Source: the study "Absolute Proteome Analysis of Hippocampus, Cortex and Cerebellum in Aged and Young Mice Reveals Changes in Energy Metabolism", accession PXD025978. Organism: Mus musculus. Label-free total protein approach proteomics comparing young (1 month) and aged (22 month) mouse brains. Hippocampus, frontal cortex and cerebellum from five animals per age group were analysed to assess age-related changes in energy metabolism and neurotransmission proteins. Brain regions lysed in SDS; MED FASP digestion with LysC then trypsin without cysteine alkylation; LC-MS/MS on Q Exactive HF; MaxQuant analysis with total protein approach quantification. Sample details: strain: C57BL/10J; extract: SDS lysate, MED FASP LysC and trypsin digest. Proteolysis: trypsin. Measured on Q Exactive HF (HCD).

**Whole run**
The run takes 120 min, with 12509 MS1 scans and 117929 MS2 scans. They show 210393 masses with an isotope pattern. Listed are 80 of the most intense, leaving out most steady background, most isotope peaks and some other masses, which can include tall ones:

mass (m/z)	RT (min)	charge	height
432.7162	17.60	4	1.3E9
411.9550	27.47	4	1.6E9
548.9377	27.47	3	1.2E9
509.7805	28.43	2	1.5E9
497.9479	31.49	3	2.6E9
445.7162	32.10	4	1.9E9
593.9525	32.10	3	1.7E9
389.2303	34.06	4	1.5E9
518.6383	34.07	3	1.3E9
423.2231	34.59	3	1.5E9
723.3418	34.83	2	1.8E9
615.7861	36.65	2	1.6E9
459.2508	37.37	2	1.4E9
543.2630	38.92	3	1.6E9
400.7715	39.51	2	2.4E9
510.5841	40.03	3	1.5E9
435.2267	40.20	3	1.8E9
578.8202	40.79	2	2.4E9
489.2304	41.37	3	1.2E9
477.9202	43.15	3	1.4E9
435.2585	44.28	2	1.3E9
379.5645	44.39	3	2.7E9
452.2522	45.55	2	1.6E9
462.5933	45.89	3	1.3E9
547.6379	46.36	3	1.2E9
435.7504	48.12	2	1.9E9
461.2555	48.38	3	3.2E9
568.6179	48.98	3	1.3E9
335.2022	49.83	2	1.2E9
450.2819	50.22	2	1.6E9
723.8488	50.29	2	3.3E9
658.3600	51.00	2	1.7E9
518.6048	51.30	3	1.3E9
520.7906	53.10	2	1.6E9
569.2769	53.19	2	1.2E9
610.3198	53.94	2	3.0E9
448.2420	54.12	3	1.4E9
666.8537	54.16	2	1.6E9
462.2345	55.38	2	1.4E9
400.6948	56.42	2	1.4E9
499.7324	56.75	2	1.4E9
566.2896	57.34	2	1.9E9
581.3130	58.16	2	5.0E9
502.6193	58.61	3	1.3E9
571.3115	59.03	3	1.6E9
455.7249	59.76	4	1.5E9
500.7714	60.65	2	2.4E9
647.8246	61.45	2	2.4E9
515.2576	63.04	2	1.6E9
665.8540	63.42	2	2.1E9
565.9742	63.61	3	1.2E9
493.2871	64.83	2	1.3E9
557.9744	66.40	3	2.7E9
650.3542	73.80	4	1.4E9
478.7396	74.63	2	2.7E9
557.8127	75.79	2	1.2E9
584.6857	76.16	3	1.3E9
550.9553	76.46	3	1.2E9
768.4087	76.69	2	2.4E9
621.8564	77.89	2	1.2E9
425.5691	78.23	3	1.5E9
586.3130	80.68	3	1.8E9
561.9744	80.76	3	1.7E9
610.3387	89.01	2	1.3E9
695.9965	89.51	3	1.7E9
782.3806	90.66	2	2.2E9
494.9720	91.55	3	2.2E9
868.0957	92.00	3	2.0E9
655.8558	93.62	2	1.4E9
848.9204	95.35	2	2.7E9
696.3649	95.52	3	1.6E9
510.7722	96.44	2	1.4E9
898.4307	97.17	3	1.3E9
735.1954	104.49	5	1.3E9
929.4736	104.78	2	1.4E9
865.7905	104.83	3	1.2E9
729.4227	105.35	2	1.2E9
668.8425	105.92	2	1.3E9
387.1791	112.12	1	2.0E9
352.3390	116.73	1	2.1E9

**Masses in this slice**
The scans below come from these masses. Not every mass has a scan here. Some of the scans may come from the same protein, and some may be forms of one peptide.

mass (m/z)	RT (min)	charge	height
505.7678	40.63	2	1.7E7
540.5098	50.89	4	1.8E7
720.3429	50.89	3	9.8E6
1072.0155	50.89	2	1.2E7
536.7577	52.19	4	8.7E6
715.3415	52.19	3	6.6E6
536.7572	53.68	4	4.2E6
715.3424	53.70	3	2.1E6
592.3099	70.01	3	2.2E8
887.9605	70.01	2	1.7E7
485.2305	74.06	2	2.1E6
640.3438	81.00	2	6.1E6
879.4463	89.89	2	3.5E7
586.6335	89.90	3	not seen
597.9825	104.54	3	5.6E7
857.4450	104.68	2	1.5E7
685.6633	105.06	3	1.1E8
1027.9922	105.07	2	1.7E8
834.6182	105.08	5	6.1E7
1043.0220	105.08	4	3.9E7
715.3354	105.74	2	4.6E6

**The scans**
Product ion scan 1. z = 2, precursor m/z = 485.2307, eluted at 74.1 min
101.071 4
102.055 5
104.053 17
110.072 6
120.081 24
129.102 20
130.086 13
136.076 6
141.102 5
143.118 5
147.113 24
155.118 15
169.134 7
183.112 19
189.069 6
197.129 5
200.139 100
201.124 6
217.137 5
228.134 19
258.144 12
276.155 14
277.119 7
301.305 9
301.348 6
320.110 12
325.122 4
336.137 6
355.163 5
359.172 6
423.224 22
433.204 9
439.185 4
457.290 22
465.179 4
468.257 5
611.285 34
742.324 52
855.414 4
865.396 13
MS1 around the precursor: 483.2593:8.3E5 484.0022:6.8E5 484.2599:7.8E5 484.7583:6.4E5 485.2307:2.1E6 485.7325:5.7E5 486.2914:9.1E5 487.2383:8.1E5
Assignments: 147.113 -> y(1) +K, 276.155 -> y(2) +E, 423.224 -> y(3) +F, 611.285 -> y(5) +GM, 742.324 -> y(6) +M, 855.414 -> y(7) +L, 228.134 -> b(2) +NL, 359.172 -> b(3) +M, 129.102 -> y(1)-H2O, 130.086 -> y(1)-NH3, 258.144 -> y(2)-H2O, 200.139 -> a(2), 189.069 -> int. MG, 277.119 -> int. FE, 320.110 -> int. MGM, 336.137 -> int. GMF, 465.179 -> int. GMFE, 102.055 -> immonium E, 104.053 -> immonium M, 120.081 -> immonium F
Proposed peptide: NLMGMFEK 99%
Protein: Rab GDP dissociation inhibitor alpha (Gdi1, P50396)

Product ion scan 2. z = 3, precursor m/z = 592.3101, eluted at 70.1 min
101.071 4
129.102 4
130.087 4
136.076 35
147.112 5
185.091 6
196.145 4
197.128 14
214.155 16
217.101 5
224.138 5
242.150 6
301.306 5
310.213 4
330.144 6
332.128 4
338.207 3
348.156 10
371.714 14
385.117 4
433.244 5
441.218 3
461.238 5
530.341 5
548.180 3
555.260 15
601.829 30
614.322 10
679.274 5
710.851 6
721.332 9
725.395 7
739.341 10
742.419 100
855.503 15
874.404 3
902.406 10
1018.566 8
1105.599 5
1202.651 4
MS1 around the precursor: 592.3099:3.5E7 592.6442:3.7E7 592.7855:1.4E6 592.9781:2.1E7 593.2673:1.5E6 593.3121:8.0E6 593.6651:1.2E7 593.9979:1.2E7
Assignments: 147.112 -> y(1) +K, 530.341 -> y(4) +RVQ, 742.419 -> y(6) +PD, 371.714 -> y(6)++, 855.503 -> y(7) +I, 1018.566 -> y(8) +Y, 1105.599 -> y(9) +S, 1202.651 -> y(10) +P, 601.829 -> y(10)++, 710.851 -> y(12)++ +CD, 242.150 -> b(2) +QL, 129.102 -> y(1)-H2O, 130.087 -> y(1)-NH3, 725.395 -> y(6)-NH3, 224.138 -> b(2)-H2O, 338.207 -> b(3)-NH3, 441.218 -> b(4)-NH3, 555.260 -> b(5)-H2O, 739.341 -> b(7)-H2O, 902.406 -> b(8)-H2O, 101.071 -> a(1), 214.155 -> a(2), 185.091 -> int. PS, 217.101 -> int. IC, 330.144 -> int. PSY-H2O, 332.128 -> int. ICD, 348.156 -> int. PSY, 461.238 -> int. PSYI, 136.076 -> immonium Y
Proposed peptide: QLICDPSYIPDRVQK 99%
Protein: Rab GDP dissociation inhibitor alpha (Gdi1, P50396)

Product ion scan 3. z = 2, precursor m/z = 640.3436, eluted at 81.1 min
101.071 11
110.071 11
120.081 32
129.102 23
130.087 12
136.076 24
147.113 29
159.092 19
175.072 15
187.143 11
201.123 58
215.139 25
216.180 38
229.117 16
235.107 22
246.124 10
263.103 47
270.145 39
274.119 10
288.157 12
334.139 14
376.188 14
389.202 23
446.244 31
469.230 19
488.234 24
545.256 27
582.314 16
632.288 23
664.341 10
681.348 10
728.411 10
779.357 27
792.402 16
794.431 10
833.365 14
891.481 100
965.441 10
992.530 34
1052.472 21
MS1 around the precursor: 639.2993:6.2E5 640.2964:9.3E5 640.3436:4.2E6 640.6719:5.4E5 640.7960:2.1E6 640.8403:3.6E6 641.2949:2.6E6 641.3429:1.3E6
Assignments: 147.113 -> y(1) +K, 681.348 -> y(5), 794.431 -> y(6) +L, 891.481 -> y(7) +P, 446.244 -> y(7)++, 992.530 -> y(8) +T, 175.072 -> b(2) +SS, 288.157 -> b(3) +I, 389.202 -> b(4) +T, 129.102 -> y(1)-H2O, 130.087 -> y(1)-NH3, 270.145 -> b(3)-H2O, 469.230 -> int. PLEE, 582.314 -> int. PLEEL, 136.076 -> immonium Y
Proposed peptide: SSITPLEELYK 99%
Protein: Rab GDP dissociation inhibitor alpha (Gdi1, P50396)

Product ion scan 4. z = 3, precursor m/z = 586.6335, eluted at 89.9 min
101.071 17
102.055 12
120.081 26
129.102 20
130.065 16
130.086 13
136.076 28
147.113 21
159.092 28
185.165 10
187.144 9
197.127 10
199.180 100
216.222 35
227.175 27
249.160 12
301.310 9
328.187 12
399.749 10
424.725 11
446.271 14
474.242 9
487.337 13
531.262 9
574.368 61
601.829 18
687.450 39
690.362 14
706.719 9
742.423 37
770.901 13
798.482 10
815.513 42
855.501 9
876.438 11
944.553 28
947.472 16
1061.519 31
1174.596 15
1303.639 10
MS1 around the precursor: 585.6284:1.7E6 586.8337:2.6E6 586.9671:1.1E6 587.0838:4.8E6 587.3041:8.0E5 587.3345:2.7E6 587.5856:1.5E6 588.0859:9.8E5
Compared with scan 2, this peptide measures about 17.03 Da lighter. Recurring here: scan 2's y(1), y(6), y(7) and y(10)++.
Assignments: 147.113 -> y(1) +K, 742.423 -> y(6), 855.501 -> y(7) +I, 601.829 -> y(10)++ +PSY, 129.102 -> y(1)-H2O, 130.086 -> y(1)-NH3, 197.127 -> a(2), 101.071 -> immonium Q, 136.076 -> immonium Y
Proposed peptide: [Gln->pyro-Glu]-QLICDPSYIPDRVQK 90%
Protein: Rab GDP dissociation inhibitor alpha (Gdi1, P50396)
Probably mixed in: IIYIREQWANLEQLSAIRK/4 at m/z 586.83, with 227.175 -> b(2), 487.337 -> y(4), 574.368 -> y(5), 687.450 -> y(6), 815.513 -> y(7), 944.553 -> y(8)

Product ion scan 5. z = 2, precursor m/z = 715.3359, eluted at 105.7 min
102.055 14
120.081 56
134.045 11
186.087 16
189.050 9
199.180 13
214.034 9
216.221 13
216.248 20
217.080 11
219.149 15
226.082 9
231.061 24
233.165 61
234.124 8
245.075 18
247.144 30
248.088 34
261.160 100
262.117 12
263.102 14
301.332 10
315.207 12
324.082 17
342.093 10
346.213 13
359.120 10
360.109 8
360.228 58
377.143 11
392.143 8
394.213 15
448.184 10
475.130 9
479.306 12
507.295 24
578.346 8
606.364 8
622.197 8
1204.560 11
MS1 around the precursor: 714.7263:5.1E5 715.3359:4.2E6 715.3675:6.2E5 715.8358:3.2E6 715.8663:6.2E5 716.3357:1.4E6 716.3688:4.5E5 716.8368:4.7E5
Assignments: 134.045 -> y(1) +D, 248.088 -> y(2) +N, 261.160 -> b(2) +FL, 360.228 -> b(3) +V, 507.295 -> b(4) +F, 606.364 -> b(5) +V, 231.061 -> y(2)-NH3, 359.120 -> y(3)-H2O, 475.130 -> y(4)-NH3, 622.197 -> y(5)-NH3, 233.165 -> a(2), 186.087 -> int. AN, 217.080 -> int. DE-CO, 219.149 -> int. VF-CO, 234.124 -> int. NF-CO, 245.075 -> int. DE, 247.144 -> int. VF, 262.117 -> int. NF, 263.102 -> int. FD, 346.213 -> int. VFV, 377.143 -> int. NFD, 392.143 -> int. FDE, 448.184 -> int. ANFD, 102.055 -> immonium E, 120.081 -> immonium F
Proposed peptide: FLVFVANFDEND 99%
Protein: Rab GDP dissociation inhibitor alpha (Gdi1, P50396)

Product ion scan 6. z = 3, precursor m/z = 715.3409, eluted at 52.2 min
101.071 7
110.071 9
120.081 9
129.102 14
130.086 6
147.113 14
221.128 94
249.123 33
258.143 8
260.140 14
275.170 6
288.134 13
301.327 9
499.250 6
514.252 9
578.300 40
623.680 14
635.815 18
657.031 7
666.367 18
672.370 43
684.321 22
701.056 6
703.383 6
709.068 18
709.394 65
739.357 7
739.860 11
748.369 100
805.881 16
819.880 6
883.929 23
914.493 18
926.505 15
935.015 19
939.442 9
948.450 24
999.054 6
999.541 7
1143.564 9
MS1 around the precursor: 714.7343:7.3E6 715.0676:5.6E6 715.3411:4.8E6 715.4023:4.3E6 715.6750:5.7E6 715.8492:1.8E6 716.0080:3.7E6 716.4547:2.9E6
Assignments: 147.113 -> y(1) +K, 578.300 -> y(9)++, 635.815 -> y(10)++ +N[Deamidated], 748.369 -> y(12)++ +PQ, 805.881 -> y(13)++ +D, 883.929 -> y(15)++ +GV, 948.450 -> y(16)++ +E, 249.123 -> b(2) +TF, 129.102 -> y(1)-H2O, 130.086 -> y(1)-NH3, 739.357 -> y(12)-H2O++, 739.860 -> y(12)-NH3++, 939.442 -> y(16)-H2O++, 221.128 -> a(2), 101.071 -> immonium Q, 120.081 -> immonium F
Proposed peptide: TFEGVDPQN[Deamidated]TSMRDVYRK 90%
Protein: Rab GDP dissociation inhibitor alpha (Gdi1, P50396)

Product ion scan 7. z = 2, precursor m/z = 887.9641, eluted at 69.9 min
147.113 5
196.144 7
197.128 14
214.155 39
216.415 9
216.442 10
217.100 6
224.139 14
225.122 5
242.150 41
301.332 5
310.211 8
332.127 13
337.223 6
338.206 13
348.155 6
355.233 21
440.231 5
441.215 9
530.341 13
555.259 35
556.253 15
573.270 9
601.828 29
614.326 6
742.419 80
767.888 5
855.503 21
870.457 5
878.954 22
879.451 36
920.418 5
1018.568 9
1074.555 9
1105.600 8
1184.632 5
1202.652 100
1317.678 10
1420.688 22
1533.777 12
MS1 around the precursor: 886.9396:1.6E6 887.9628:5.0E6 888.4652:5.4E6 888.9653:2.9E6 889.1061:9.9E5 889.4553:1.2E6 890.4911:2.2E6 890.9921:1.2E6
The same neutral mass as scan 2, at another charge and at about the same time. The peaks in common include that scan's y(1), y(4), y(6), y(7), y(8), y(9), y(10) and y(10)++.
Assignments: 147.113 -> y(1) +K, 530.341 -> y(4) +RVQ, 742.419 -> y(6) +PD, 855.503 -> y(7) +I, 1018.568 -> y(8) +Y, 1105.600 -> y(9) +S, 1202.652 -> y(10) +P, 601.828 -> y(10)++, 1317.678 -> y(11) +D, 1420.688 -> y(12) +C, 1533.777 -> y(13) +I, 242.150 -> b(2) +QL, 355.233 -> b(3) +I, 573.270 -> b(5) +CD, 920.418 -> b(8) +PSY, 1184.632 -> y(10)-H2O, 224.139 -> b(2)-H2O, 225.122 -> b(2)-NH3, 337.223 -> b(3)-H2O, 338.206 -> b(3)-NH3, 440.231 -> b(4)-H2O, 441.215 -> b(4)-NH3, 555.259 -> b(5)-H2O, 214.155 -> a(2), 878.954 -> p-H2O++, 879.451 -> p-NH3++, 217.100 -> int. IC, 332.127 -> int. ICD, 348.155 -> int. PSY
Proposed peptide: QLICDPSYIPDRVQK 99%
Protein: Rab GDP dissociation inhibitor alpha (Gdi1, P50396)

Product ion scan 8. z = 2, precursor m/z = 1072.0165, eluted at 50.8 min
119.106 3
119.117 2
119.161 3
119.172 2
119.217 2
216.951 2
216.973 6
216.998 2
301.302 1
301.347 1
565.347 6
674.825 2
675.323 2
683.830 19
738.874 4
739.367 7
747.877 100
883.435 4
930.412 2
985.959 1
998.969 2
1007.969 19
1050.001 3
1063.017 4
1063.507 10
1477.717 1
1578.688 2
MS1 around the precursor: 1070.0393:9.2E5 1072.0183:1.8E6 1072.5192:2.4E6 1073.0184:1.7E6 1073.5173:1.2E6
Assignments: 565.347 -> y(4), 747.877 -> y(12)++, 883.435 -> y(15)++ +GVD, 1578.688 -> b(14), 998.969 -> b(17)++ +VYR, 1477.717 -> y(12)-NH3, 738.874 -> y(12)-H2O++, 739.367 -> y(12)-NH3++, 1063.017 -> p-H2O++, 1063.507 -> p-NH3++
Proposed peptide: TFEGVDPQNTSMRDVYRK 60%; alternatively none of these 40%
Protein: Rab GDP dissociation inhibitor alpha (Gdi1, P50396), if the peptide is right

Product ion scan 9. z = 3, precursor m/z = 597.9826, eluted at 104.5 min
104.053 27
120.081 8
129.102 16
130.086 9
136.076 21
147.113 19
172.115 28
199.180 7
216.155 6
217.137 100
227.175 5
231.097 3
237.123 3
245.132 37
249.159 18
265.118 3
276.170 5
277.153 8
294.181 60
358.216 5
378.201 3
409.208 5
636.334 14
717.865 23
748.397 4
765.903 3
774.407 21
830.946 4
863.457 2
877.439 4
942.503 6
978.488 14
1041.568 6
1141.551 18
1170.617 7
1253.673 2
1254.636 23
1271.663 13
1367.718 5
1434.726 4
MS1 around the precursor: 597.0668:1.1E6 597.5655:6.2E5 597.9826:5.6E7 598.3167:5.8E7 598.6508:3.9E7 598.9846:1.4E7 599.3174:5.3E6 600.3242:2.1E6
Assignments: 147.113 -> y(1) +K, 294.181 -> y(2) +F, 409.208 -> y(3) +D, 942.503 -> y(7), 1041.568 -> y(8) +V, 1170.617 -> y(9) +E, 1271.663 -> y(10) +T, 636.334 -> y(10)++, 1434.726 -> y(11) +Y, 717.865 -> y(11)++, 774.407 -> y(12)++ +L, 830.946 -> y(13)++ +L, 245.132 -> b(2) +ML, 358.216 -> b(3) +L, 129.102 -> y(1)-H2O, 130.086 -> y(1)-NH3, 276.170 -> y(2)-H2O, 277.153 -> y(2)-NH3, 1254.636 -> y(10)-NH3, 217.137 -> a(2), 199.180 -> int. LL-CO, 227.175 -> int. LL, 231.097 -> int. TE, 237.123 -> int. YT-CO, 265.118 -> int. YT, 378.201 -> int. LYT, 104.053 -> immonium M, 120.081 -> immonium F, 136.076 -> immonium Y
Proposed peptide: MLLYTEVTRYLDFK 99%
Protein: Rab GDP dissociation inhibitor alpha (Gdi1, P50396)

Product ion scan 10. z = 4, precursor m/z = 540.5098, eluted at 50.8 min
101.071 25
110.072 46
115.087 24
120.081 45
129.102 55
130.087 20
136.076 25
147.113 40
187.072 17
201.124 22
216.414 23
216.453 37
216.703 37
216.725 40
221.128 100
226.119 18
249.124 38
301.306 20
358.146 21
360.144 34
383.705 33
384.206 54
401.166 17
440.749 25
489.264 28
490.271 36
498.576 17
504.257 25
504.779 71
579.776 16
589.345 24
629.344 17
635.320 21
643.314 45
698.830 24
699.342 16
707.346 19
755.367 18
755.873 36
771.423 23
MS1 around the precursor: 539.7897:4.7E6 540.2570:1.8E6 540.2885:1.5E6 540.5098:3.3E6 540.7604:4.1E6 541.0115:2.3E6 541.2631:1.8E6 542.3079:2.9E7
Compared with scan 6, this peptide measures about 15.01 Da heavier. The peaks in common include scan 6's b(2) and y(1). Moved by the same mass, divided by the ion's charge: that scan's y(10)++ to 643.314, y(12)++ to 755.873.
Assignments: 147.113 -> y(1) +K, 643.314 -> y(10)++, 707.346 -> y(11)++ +Q, 755.873 -> y(12)++ +P, 504.257 -> y(12)+++, 249.124 -> b(2) +TF, 129.102 -> y(1)-H2O, 130.087 -> y(1)-NH3, 698.830 -> y(11)-NH3++, 221.128 -> a(2), 401.166 -> int. EGVD, 101.071 -> immonium Q, 120.081 -> immonium F, 136.076 -> immonium Y
Proposed peptide: TFEGVDPQNTSM[Oxidation]RDVYRK 90%
Protein: Rab GDP dissociation inhibitor alpha (Gdi1, P50396)

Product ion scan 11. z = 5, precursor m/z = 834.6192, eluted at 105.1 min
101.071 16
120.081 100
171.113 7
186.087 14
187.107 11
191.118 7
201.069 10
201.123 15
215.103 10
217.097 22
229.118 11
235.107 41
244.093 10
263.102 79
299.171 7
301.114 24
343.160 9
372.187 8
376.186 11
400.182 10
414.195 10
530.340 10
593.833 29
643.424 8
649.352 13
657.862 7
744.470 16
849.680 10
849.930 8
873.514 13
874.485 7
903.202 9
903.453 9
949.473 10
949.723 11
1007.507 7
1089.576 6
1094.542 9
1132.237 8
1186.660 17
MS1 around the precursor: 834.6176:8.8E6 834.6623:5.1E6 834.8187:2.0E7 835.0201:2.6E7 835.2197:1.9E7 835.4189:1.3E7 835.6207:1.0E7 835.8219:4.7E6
Assignments: 530.340 -> y(4), 643.424 -> y(5) +I, 744.470 -> y(6) +T, 873.514 -> y(7) +E, 1186.660 -> y(10) +PCL, 593.833 -> y(10)++, 657.862 -> y(11)++ +Q, 1094.542 -> y(28)+++, 1132.237 -> y(29)+++ +I, 263.102 -> b(2) +FD, 376.186 -> b(3) +L, 649.352 -> y(11)-NH3++, 235.107 -> a(2), 171.113 -> int. LG, 186.087 -> int. GQ, 187.107 -> int. DV-CO, 201.069 -> int. PC, 201.123 -> int. DL-CO, 215.103 -> int. DV, 229.118 -> int. DL, 244.093 -> int. QD, 299.171 -> int. LGQ, 301.114 -> int. GQD, 343.160 -> int. QDV, 400.182 -> int. GQDV, 414.195 -> int. DLGQ, 101.071 -> immonium Q, 120.081 -> immonium F
Proposed peptide: FDLGQDVIDFTGHALALYRTDDYLDQPCLETINRIK 90%
Protein: Rab GDP dissociation inhibitor alpha (Gdi1, P50396)

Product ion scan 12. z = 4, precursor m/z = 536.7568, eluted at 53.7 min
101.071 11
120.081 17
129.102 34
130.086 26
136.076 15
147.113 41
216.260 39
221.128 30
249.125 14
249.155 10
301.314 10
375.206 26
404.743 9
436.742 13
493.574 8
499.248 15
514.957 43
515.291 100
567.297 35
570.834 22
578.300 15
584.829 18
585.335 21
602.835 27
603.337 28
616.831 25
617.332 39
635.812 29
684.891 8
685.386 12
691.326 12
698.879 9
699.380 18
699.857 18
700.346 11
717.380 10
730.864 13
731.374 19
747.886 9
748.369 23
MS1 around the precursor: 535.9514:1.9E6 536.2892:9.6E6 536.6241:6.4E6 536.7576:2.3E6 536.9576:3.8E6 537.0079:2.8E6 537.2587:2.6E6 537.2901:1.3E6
The same neutral mass as scan 6, in a different charge state. Recurring here: that scan's b(2), y(1), y(9)++, y(10)++ and y(12)++.
Assignments: 147.113 -> y(1) +K, 578.300 -> y(9)++, 635.812 -> y(10)++ +N[Deamidated], 748.369 -> y(12)++ +PQ, 499.248 -> y(12)+++, 249.125 -> b(2) +TF, 129.102 -> y(1)-H2O, 130.086 -> y(1)-NH3, 691.326 -> y(11)-NH3++, 221.128 -> a(2), 101.071 -> immonium Q, 120.081 -> immonium F, 136.076 -> immonium Y
Proposed peptide: TFEGVDPQN[Deamidated]TSMRDVYRK 85%; alternatively none of these 15%
Protein: Rab GDP dissociation inhibitor alpha (Gdi1, P50396)

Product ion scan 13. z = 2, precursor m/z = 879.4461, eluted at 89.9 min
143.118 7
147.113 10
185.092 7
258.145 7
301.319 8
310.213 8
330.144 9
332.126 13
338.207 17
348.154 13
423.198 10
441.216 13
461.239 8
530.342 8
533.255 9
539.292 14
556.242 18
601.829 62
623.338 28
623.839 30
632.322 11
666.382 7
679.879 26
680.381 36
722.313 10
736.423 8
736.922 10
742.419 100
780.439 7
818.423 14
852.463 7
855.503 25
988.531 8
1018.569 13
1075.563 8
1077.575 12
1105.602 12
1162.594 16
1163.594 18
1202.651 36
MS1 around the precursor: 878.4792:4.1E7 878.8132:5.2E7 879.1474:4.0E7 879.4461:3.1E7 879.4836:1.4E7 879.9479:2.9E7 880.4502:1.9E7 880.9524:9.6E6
Same neutral mass as scan 4, at another charge and at about the same time. The peaks in common include scan 4's y(1), y(6), y(7) and y(10)++.
Assignments: 147.113 -> y(1) +K, 530.342 -> y(4) +RVQ, 742.419 -> y(6) +PD, 855.503 -> y(7) +I, 1018.569 -> y(8) +Y, 1105.602 -> y(9) +S, 1202.651 -> y(10) +P, 601.829 -> y(10)++, 338.207 -> b(3) +[Gln->pyro-Glu]-QLI, 441.216 -> b(4) +C, 556.242 -> b(5) +D, 258.145 -> y(2)-NH3, 722.313 -> b(7)-H2O, 310.213 -> a(3), 185.092 -> int. PS, 330.144 -> int. PSY-H2O, 332.126 -> int. ICD, 348.154 -> int. PSY, 461.239 -> int. PSYI
Proposed peptide: [Gln->pyro-Glu]-QLICDPSYIPDRVQK 99%
Protein: Rab GDP dissociation inhibitor alpha (Gdi1, P50396)
Probably mixed in: AVDHINSRIAPALISSGISVVEQEK/3 at m/z 878.48, with 423.198 -> b(4), 533.255 -> y(4), 632.322 -> y(5), 818.423 -> y(7), 988.531 -> y(9), 1075.563 -> y(10), 1077.575 -> b(10), 1162.594 -> y(11)

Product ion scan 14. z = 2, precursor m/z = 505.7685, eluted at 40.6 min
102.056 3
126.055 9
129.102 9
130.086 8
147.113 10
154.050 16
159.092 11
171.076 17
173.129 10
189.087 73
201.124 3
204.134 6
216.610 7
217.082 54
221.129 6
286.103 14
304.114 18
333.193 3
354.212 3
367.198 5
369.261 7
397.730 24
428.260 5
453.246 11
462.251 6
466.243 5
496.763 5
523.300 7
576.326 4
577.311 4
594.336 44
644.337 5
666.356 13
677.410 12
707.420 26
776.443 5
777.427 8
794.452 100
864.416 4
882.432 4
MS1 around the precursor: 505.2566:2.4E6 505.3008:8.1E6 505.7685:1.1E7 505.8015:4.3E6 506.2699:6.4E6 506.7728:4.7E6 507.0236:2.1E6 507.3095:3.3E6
Assignments: 147.113 -> y(1) +K, 204.134 -> y(2) +G, 367.198 -> y(3) +Y, 523.300 -> y(4) +R, 594.336 -> y(5) +A, 707.420 -> y(6) +L, 354.212 -> y(6)++, 794.452 -> y(7) +S, 397.730 -> y(7)++, 462.251 -> y(8)++ +E, 217.082 -> b(2) +SE, 304.114 -> b(3) +S, 644.337 -> b(6) +LAR, 864.416 -> b(8) +YG, 129.102 -> y(1)-H2O, 130.086 -> y(1)-NH3, 577.311 -> y(5)-NH3, 776.443 -> y(7)-H2O, 777.427 -> y(7)-NH3, 453.246 -> y(8)-H2O++, 286.103 -> b(3)-H2O, 189.087 -> a(2), 496.763 -> p-H2O++, 173.129 -> int. SL-CO, 201.124 -> int. SL, 428.260 -> int. SLAR, 102.056 -> immonium E
Proposed peptide: SESLARYGK 99%
Protein: Rab GDP dissociation inhibitor alpha (Gdi1, P50396) (or a close relative)

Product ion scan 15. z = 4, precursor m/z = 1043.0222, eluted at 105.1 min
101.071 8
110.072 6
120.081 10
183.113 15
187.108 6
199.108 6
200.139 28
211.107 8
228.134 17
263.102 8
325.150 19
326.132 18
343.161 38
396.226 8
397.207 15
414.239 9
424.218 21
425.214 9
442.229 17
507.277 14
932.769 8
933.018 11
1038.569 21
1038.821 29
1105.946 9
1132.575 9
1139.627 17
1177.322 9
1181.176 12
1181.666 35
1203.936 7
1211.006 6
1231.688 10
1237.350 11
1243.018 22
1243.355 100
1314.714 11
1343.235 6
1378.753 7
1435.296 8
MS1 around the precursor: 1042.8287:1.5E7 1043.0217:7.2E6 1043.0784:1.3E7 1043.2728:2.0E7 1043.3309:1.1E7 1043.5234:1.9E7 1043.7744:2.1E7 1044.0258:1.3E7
Assignments: 396.226 -> y(10)+++, 1314.714 -> y(11) +Q, 263.102 -> b(2) +FD, 200.139 -> y(3)-NH3++, 101.071 -> immonium Q, 110.072 -> immonium H, 120.081 -> immonium F
Proposed peptide: FDLGQDVIDFTGHALALYRTDDYLDQPCLETINRIK 60%; alternatively none of these 40%
Protein: Rab GDP dissociation inhibitor alpha (Gdi1, P50396), if the peptide is right

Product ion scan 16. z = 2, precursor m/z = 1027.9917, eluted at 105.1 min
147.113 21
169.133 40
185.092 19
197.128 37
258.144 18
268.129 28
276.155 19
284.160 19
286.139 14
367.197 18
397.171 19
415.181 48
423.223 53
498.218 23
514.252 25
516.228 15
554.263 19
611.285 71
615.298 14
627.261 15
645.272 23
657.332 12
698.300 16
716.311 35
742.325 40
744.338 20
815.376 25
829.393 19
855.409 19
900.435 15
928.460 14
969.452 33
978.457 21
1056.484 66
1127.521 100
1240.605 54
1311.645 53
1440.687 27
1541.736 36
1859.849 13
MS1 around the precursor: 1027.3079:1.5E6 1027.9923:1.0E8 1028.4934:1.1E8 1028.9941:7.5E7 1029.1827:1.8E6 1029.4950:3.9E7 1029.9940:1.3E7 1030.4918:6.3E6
Against scan 1, the neutral mass is about 1085.52 Da heavier. Shared peaks include scan 1's y(1), y(2), y(3), y(5), y(6) and y(7).
Assignments: 147.113 -> y(1) +K, 276.155 -> y(2) +E, 423.223 -> y(3) +F, 554.263 -> y(4) +M, 611.285 -> y(5) +G, 742.325 -> y(6) +M, 855.409 -> y(7) +L, 969.452 -> y(8) +N, 1056.484 -> y(9) +S, 1127.521 -> y(10) +A, 1240.605 -> y(11) +L, 1311.645 -> y(12) +A, 1440.687 -> y(13) +E, 1541.736 -> y(14) +T, 978.457 -> y(18)++, 197.128 -> b(2) +VP, 284.160 -> b(3) +S, 514.252 -> b(5) +TE, 615.298 -> b(6) +T, 744.338 -> b(7) +E, 815.376 -> b(8) +A, 928.460 -> b(9) +L, 258.144 -> y(2)-H2O, 367.197 -> b(4)-H2O, 169.133 -> a(2), 185.092 -> int. PS, 268.129 -> int. PST-H2O, 286.139 -> int. PST, 415.181 -> int. PSTE, 516.228 -> int. PSTET, 645.272 -> int. PSTETE
Proposed peptide: VPSTETEALASNLMGMFEK 99%
Protein: Rab GDP dissociation inhibitor alpha (Gdi1, P50396)

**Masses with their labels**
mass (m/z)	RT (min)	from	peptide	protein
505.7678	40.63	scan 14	SESLARYGK	Gdi1 (or a close relative)
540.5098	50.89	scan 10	TFEGVDPQNTSM[Oxidation]RDVYRK	Gdi1
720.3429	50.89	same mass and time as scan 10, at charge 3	TFEGVDPQNTSM[Oxidation]RDVYRK	Gdi1
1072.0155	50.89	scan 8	TFEGVDPQNTSMRDVYRK (uncertain)	Gdi1, if the peptide is right
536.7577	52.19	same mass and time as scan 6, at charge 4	TFEGVDPQN[Deamidated]TSMRDVYRK	Gdi1
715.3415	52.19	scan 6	TFEGVDPQN[Deamidated]TSMRDVYRK	Gdi1
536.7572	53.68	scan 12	TFEGVDPQN[Deamidated]TSMRDVYRK	Gdi1
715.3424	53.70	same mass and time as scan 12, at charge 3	TFEGVDPQN[Deamidated]TSMRDVYRK	Gdi1
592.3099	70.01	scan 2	QLICDPSYIPDRVQK	Gdi1
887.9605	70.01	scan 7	QLICDPSYIPDRVQK	Gdi1
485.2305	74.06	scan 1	NLMGMFEK	Gdi1
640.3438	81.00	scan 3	SSITPLEELYK	Gdi1
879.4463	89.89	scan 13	[Gln->pyro-Glu]-QLICDPSYIPDRVQK	Gdi1
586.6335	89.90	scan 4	[Gln->pyro-Glu]-QLICDPSYIPDRVQK	Gdi1
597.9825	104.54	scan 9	MLLYTEVTRYLDFK	Gdi1
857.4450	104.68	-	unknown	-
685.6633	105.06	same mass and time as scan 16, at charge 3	VPSTETEALASNLMGMFEK	Gdi1
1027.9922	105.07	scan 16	VPSTETEALASNLMGMFEK	Gdi1
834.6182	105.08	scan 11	FDLGQDVIDFTGHALALYRTDDYLDQPCLETINRIK	Gdi1
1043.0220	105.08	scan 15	FDLGQDVIDFTGHALALYRTDDYLDQPCLETINRIK (uncertain)	Gdi1, if the peptide is right
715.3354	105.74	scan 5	FLVFVANFDEND	Gdi1

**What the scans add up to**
- Scans 1, 2, 3, 4, 5, 6, 7, 9, 10, 11, 12, 13, 14 and 16: 9 peptides of Rab GDP dissociation inhibitor alpha (Gdi1, P50396). These scans cover residues 44-54, 90-103, 119-137, 143-154, 157-210, 213-221 and 279-293 of its 447 residues. 1 of the peptides could also come from a close relative. Scans 8 and 15 may belong here too.